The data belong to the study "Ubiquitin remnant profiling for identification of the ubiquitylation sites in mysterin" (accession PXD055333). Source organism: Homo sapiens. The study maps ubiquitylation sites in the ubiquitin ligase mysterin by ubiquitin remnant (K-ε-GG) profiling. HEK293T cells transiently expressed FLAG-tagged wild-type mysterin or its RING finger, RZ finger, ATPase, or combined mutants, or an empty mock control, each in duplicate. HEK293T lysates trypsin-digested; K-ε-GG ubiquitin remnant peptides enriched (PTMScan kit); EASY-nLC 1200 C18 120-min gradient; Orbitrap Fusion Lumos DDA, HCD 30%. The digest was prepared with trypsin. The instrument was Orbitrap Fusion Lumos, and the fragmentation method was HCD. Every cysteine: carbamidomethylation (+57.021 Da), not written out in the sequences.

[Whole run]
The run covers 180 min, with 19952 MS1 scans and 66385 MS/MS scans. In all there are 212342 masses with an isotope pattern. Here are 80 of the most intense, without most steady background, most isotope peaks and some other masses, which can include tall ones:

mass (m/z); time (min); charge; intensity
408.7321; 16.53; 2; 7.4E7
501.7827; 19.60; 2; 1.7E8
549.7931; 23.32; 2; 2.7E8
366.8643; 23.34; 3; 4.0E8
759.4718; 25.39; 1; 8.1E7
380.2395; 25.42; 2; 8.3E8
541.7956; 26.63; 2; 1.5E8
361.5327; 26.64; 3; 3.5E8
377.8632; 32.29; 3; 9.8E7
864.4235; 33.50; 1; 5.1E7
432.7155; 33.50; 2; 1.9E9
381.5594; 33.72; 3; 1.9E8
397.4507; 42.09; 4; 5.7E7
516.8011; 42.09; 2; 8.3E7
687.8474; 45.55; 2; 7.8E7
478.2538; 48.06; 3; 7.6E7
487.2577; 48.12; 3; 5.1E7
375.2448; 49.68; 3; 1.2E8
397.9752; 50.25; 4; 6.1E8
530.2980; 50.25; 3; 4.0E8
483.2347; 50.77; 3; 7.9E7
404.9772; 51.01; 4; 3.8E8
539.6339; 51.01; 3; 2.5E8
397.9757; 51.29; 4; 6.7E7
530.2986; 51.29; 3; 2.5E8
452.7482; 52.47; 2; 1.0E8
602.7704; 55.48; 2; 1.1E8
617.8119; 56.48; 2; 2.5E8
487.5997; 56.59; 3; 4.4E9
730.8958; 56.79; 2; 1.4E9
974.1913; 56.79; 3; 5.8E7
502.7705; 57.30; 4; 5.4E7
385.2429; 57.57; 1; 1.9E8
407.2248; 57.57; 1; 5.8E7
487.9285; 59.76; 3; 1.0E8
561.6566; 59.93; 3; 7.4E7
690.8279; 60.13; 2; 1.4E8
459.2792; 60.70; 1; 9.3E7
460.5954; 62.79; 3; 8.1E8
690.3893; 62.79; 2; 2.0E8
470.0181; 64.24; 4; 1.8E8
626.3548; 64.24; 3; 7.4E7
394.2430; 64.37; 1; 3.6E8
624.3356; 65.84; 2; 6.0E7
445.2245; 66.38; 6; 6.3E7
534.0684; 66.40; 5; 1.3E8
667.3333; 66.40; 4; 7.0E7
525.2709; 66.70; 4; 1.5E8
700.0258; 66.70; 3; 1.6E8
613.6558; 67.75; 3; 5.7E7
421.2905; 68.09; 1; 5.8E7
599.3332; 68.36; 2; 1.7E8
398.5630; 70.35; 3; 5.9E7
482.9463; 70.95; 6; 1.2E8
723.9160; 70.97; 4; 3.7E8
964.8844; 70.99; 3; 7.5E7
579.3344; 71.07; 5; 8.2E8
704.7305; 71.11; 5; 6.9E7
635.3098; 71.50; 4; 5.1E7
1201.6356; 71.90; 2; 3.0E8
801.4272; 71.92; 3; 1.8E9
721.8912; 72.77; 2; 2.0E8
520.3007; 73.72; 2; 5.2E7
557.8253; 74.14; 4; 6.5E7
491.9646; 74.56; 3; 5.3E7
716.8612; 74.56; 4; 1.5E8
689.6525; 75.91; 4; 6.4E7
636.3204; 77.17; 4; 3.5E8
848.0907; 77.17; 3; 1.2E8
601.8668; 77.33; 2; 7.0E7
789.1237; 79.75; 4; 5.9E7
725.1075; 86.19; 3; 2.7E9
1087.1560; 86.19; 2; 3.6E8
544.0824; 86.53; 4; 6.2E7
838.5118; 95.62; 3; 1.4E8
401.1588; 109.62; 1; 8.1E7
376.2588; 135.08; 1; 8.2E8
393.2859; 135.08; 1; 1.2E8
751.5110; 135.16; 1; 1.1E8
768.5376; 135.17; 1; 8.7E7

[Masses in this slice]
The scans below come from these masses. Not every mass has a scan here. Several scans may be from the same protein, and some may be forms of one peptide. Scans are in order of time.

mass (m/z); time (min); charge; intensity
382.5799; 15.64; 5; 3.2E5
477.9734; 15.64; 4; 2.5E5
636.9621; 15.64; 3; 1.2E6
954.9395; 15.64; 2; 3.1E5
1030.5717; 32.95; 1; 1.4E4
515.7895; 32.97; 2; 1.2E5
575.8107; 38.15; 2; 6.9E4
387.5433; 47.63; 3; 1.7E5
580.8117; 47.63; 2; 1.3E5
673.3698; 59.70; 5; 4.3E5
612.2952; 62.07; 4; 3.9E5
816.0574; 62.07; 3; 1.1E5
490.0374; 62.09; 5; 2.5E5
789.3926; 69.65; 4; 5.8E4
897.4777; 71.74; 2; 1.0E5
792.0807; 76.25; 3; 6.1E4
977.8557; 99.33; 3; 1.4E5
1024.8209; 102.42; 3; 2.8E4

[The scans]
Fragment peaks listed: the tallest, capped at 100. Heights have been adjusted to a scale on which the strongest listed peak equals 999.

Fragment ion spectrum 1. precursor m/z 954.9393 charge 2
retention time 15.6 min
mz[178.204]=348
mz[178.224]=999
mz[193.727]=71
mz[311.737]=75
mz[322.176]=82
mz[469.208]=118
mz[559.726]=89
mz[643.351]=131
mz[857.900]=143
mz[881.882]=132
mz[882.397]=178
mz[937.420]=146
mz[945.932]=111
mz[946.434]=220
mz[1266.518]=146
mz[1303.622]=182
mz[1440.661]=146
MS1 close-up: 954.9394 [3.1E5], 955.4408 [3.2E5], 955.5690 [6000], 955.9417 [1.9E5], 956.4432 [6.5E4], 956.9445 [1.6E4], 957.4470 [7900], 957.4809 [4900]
Rank 1: GHHHHHHEAADSSHGKK - 90%
Source protein: Putative RNA-binding protein 15B (RBM15B, Q8NDT2)
Peak assignments: b4+ 469.208, y6+ 643.351, y15++ 857.900, b16++ 881.882, parent-H2O++ 945.932, parent-NH3++ 946.434, b11+ 1266.518, y12+ 1303.622, y13+ 1440.661

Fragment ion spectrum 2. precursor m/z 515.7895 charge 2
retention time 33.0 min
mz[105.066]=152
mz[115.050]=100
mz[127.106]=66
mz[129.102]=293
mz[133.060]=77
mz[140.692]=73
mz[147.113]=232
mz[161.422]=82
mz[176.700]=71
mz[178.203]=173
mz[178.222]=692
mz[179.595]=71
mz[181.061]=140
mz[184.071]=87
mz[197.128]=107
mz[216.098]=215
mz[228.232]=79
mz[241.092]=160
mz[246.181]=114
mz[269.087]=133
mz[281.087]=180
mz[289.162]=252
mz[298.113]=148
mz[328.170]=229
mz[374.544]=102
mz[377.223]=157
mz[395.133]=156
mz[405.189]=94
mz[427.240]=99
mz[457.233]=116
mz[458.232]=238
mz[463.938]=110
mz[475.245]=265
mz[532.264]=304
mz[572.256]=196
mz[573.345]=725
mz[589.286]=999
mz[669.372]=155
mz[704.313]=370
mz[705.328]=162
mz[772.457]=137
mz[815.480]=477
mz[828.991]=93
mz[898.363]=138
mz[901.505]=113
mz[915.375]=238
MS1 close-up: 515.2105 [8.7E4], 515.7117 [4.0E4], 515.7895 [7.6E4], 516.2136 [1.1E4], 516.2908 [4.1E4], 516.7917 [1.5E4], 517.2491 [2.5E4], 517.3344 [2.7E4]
Rank 1: SQK[+114.0429]PVMVK - 99%
Source protein: Large ribosomal subunit protein eL28 (RPL28, P46779)
Peak assignments: y1-H2O+ 129.102, y1+ 147.113, b2+ 216.098, y2+ 246.181, internal PVM 328.170, y3+ 377.223, internal PVMV 427.240, b3+ 458.232, y5+ 573.345, y6+ 815.480

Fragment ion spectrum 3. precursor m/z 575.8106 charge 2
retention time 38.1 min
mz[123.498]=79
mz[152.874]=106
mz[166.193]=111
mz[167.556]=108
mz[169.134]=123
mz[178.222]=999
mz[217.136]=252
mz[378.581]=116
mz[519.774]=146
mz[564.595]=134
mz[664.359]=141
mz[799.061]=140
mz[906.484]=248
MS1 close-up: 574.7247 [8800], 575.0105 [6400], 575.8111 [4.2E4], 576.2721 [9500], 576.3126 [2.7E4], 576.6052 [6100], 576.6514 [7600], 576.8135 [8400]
Rank 1: LMK[+114.0429]EISSTK - 80% / other - 20%
Source protein: Syntaxin-binding protein 3 (STXBP3, O00186), if the peptide is right
Peak assignments: a2+ 217.136, y6+ 664.359, y7+ 906.484

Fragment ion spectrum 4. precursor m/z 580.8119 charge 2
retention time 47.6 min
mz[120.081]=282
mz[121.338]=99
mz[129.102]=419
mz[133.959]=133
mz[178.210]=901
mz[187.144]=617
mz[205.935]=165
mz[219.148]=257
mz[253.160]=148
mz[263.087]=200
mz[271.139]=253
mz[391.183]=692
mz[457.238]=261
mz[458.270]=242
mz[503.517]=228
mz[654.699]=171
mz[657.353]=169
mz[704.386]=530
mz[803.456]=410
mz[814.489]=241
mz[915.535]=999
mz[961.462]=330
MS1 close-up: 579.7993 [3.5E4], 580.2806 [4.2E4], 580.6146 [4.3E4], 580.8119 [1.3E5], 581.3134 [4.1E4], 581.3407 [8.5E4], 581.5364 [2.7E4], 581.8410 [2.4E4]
Rank 1: DK[+114.0429]VSLIKDE - 99%
Source protein: Syntaxin-binding protein 3 (STXBP3, O00186)
Peak assignments: y2+ 263.087, y3+ 391.183, b3+ 457.238, b5+ 657.353, y6+ 704.386, y7+ 803.456

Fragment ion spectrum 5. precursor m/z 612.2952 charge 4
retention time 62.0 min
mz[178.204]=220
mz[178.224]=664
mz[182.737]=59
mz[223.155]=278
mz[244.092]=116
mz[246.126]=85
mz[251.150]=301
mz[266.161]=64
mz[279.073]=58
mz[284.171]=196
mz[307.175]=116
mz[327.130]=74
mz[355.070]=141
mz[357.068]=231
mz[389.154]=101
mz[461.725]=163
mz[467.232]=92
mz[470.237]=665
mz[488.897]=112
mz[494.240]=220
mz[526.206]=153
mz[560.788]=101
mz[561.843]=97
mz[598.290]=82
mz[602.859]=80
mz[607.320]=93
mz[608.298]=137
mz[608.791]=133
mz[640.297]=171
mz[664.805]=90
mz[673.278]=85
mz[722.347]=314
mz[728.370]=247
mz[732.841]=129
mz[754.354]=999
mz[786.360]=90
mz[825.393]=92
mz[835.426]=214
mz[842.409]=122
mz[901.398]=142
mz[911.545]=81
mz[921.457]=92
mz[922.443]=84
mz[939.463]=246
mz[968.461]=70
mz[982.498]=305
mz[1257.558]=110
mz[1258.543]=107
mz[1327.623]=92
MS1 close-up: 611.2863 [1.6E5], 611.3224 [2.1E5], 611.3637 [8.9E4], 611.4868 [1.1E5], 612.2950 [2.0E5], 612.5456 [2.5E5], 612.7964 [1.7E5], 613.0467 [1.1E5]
Rank 1: HLNEIDLFHCIDPNDSK[+114.0429]HK - 99%
Source protein: Prostaglandin E synthase 3 (PTGES3, Q15185)
Peak assignments: a2+ 223.155, internal NE 244.092, b2+ 251.150, y2-H2O+ 266.161, y2+ 284.171, y4++ 307.175, internal DPN 327.130, y7-NH3++ 461.725, y7++ 470.237, y11+++ 488.897, b4+ 494.240, internal HCID 526.206, b5+ 607.320, b10++ 640.297, b6+ 722.347, y5+ 728.370, y11++ 732.841, b12++ 754.354, y6-NH3+ 825.393, b7+ 835.426, y6+ 842.409, y7-H2O+ 921.457, y7-NH3+ 922.443, y7+ 939.463, y15-NH3++ 968.461, b8+ 982.498, y10+ 1327.623

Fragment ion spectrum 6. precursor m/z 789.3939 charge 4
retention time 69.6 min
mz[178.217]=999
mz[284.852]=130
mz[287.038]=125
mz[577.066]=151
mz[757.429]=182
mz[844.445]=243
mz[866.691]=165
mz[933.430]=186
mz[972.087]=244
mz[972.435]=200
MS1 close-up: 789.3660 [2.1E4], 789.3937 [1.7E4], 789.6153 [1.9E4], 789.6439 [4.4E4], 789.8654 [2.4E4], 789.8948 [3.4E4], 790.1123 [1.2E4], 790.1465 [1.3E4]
Rank 1: EILK[+114.0429]ECVAPHMADIGSVTSSASGPAQSVAK - 60% / other - 40%
Source protein: RRP12-like protein (RRP12, Q5JTH9), if the peptide is right
Peak assignments: y8+ 757.429, y9+ 844.445, b16++ 933.430

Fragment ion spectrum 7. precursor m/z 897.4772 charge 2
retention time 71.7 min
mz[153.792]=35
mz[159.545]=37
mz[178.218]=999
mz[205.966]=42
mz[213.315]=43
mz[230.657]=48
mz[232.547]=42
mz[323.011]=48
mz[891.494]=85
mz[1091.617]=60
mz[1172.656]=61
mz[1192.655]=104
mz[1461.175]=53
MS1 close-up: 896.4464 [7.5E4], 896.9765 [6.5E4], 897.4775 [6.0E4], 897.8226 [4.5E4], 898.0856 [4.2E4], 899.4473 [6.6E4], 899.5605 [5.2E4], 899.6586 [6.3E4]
Rank 1: ATEGK[+114.0429]TSLSALTQLMK at M+1 - 60% / other - 40%
Source protein: Syntaxin-binding protein 3 (STXBP3, O00186), if the peptide is right
Peak assignments: y8+ 891.494, y10+ 1091.617, y11+ 1192.655

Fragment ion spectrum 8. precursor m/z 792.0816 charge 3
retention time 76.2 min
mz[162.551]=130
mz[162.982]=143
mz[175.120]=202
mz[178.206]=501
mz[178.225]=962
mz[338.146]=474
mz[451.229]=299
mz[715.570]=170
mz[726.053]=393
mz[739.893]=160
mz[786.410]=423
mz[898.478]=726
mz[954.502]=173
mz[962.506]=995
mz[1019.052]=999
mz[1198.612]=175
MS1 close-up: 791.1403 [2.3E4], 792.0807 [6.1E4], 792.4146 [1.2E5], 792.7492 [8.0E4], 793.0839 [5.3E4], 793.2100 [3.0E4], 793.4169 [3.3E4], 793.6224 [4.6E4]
Rank 1: [+42.0106]-SAHLQWMVVRNCSSFLIKR - 60% / other - 40%
Source protein: Large ribosomal subunit protein eL28 (RPL28, P46779), if the peptide is right
Peak assignments: y1+ 175.120, b3+ 338.146, b4+ 451.229, parent-NH3+++ 786.410, y14++ 898.478, y15++ 962.506, y16++ 1019.052

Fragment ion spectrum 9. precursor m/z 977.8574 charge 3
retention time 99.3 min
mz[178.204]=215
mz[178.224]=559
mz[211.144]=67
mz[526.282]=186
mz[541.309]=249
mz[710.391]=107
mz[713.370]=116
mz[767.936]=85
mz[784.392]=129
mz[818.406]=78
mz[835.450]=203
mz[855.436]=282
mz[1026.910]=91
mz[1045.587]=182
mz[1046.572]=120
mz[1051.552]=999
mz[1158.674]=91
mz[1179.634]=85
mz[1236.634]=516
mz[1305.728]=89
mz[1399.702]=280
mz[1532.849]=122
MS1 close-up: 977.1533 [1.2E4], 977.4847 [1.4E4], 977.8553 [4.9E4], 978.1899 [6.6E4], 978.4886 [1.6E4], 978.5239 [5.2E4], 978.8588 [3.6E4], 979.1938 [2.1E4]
Rank 1: FAK[+114.0429]NFLPILFNLYGQPVAAGDTPAPR - 99%
Source protein: RRP12-like protein (RRP12, Q5JTH9)
Peak assignments: internal LP 211.144, y11++ 526.282, y5+ 541.309, b11++ 710.391, y7+ 713.370, y8+ 784.392, b6-NH3+ 818.406, b6+ 835.450, y9+ 855.436, b8+ 1045.587, y11+ 1051.552, b9+ 1158.674, y12+ 1179.634, y13+ 1236.634, b10+ 1305.728, y14+ 1399.702, b12+ 1532.849

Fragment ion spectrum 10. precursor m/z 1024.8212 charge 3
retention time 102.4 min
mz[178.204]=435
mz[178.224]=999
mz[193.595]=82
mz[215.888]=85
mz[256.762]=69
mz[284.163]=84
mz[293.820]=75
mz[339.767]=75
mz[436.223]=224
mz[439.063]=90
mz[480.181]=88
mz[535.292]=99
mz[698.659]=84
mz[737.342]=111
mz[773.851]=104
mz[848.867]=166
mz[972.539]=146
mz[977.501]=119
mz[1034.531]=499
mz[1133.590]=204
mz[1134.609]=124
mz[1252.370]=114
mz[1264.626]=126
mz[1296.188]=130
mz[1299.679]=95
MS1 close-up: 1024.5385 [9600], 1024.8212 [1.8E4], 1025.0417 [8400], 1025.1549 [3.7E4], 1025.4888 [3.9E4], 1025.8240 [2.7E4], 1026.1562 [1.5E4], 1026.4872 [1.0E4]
Rank 1: TTVFGMTGHLPDFCMLMVGSNAGIVGMTK - 60% / other - 40%
Source protein: GTP-binding protein 1 (GTPBP1, O00178), if the peptide is right
Peak assignments: b3-H2O+ 284.163, y4+ 436.223, y5+ 535.292, b14-H2O++ 773.851, y10+ 977.501, y11+ 1034.531, y12+ 1133.590, y13+ 1264.626

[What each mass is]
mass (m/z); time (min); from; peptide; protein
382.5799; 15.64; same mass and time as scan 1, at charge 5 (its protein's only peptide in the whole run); GHHHHHHEAADSSHGKK; RBM15B (rests on one peptide)
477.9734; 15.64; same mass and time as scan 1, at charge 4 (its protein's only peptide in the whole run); GHHHHHHEAADSSHGKK; RBM15B (rests on one peptide)
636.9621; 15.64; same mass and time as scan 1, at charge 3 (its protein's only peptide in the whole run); GHHHHHHEAADSSHGKK; RBM15B (rests on one peptide)
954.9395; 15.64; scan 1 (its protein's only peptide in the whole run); GHHHHHHEAADSSHGKK; RBM15B (rests on one peptide)
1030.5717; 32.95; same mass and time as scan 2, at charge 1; SQK[+114.0429]PVMVK; RPL28
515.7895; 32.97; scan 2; SQK[+114.0429]PVMVK; RPL28
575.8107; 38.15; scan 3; LMK[+114.0429]EISSTK (uncertain); STXBP3, if the peptide is right
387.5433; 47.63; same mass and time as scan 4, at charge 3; DK[+114.0429]VSLIKDE; STXBP3
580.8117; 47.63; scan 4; DK[+114.0429]VSLIKDE; STXBP3
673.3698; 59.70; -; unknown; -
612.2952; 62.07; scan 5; HLNEIDLFHCIDPNDSK[+114.0429]HK; PTGES3
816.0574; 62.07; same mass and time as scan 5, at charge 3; HLNEIDLFHCIDPNDSK[+114.0429]HK; PTGES3
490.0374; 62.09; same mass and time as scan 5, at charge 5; HLNEIDLFHCIDPNDSK[+114.0429]HK; PTGES3
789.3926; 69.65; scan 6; EILK[+114.0429]ECVAPHMADIGSVTSSASGPAQSVAK (uncertain); RRP12, if the peptide is right
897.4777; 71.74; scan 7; ATEGK[+114.0429]TSLSALTQLMK at M+1 (uncertain); STXBP3, if the peptide is right
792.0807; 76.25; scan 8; [+42.0106]-SAHLQWMVVRNCSSFLIKR (uncertain); RPL28, if the peptide is right
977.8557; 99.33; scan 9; FAK[+114.0429]NFLPILFNLYGQPVAAGDTPAPR; RRP12
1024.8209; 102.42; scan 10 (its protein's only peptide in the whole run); TTVFGMTGHLPDFCMLMVGSNAGIVGMTK (uncertain); GTPBP1, if the peptide is right (rests on one peptide)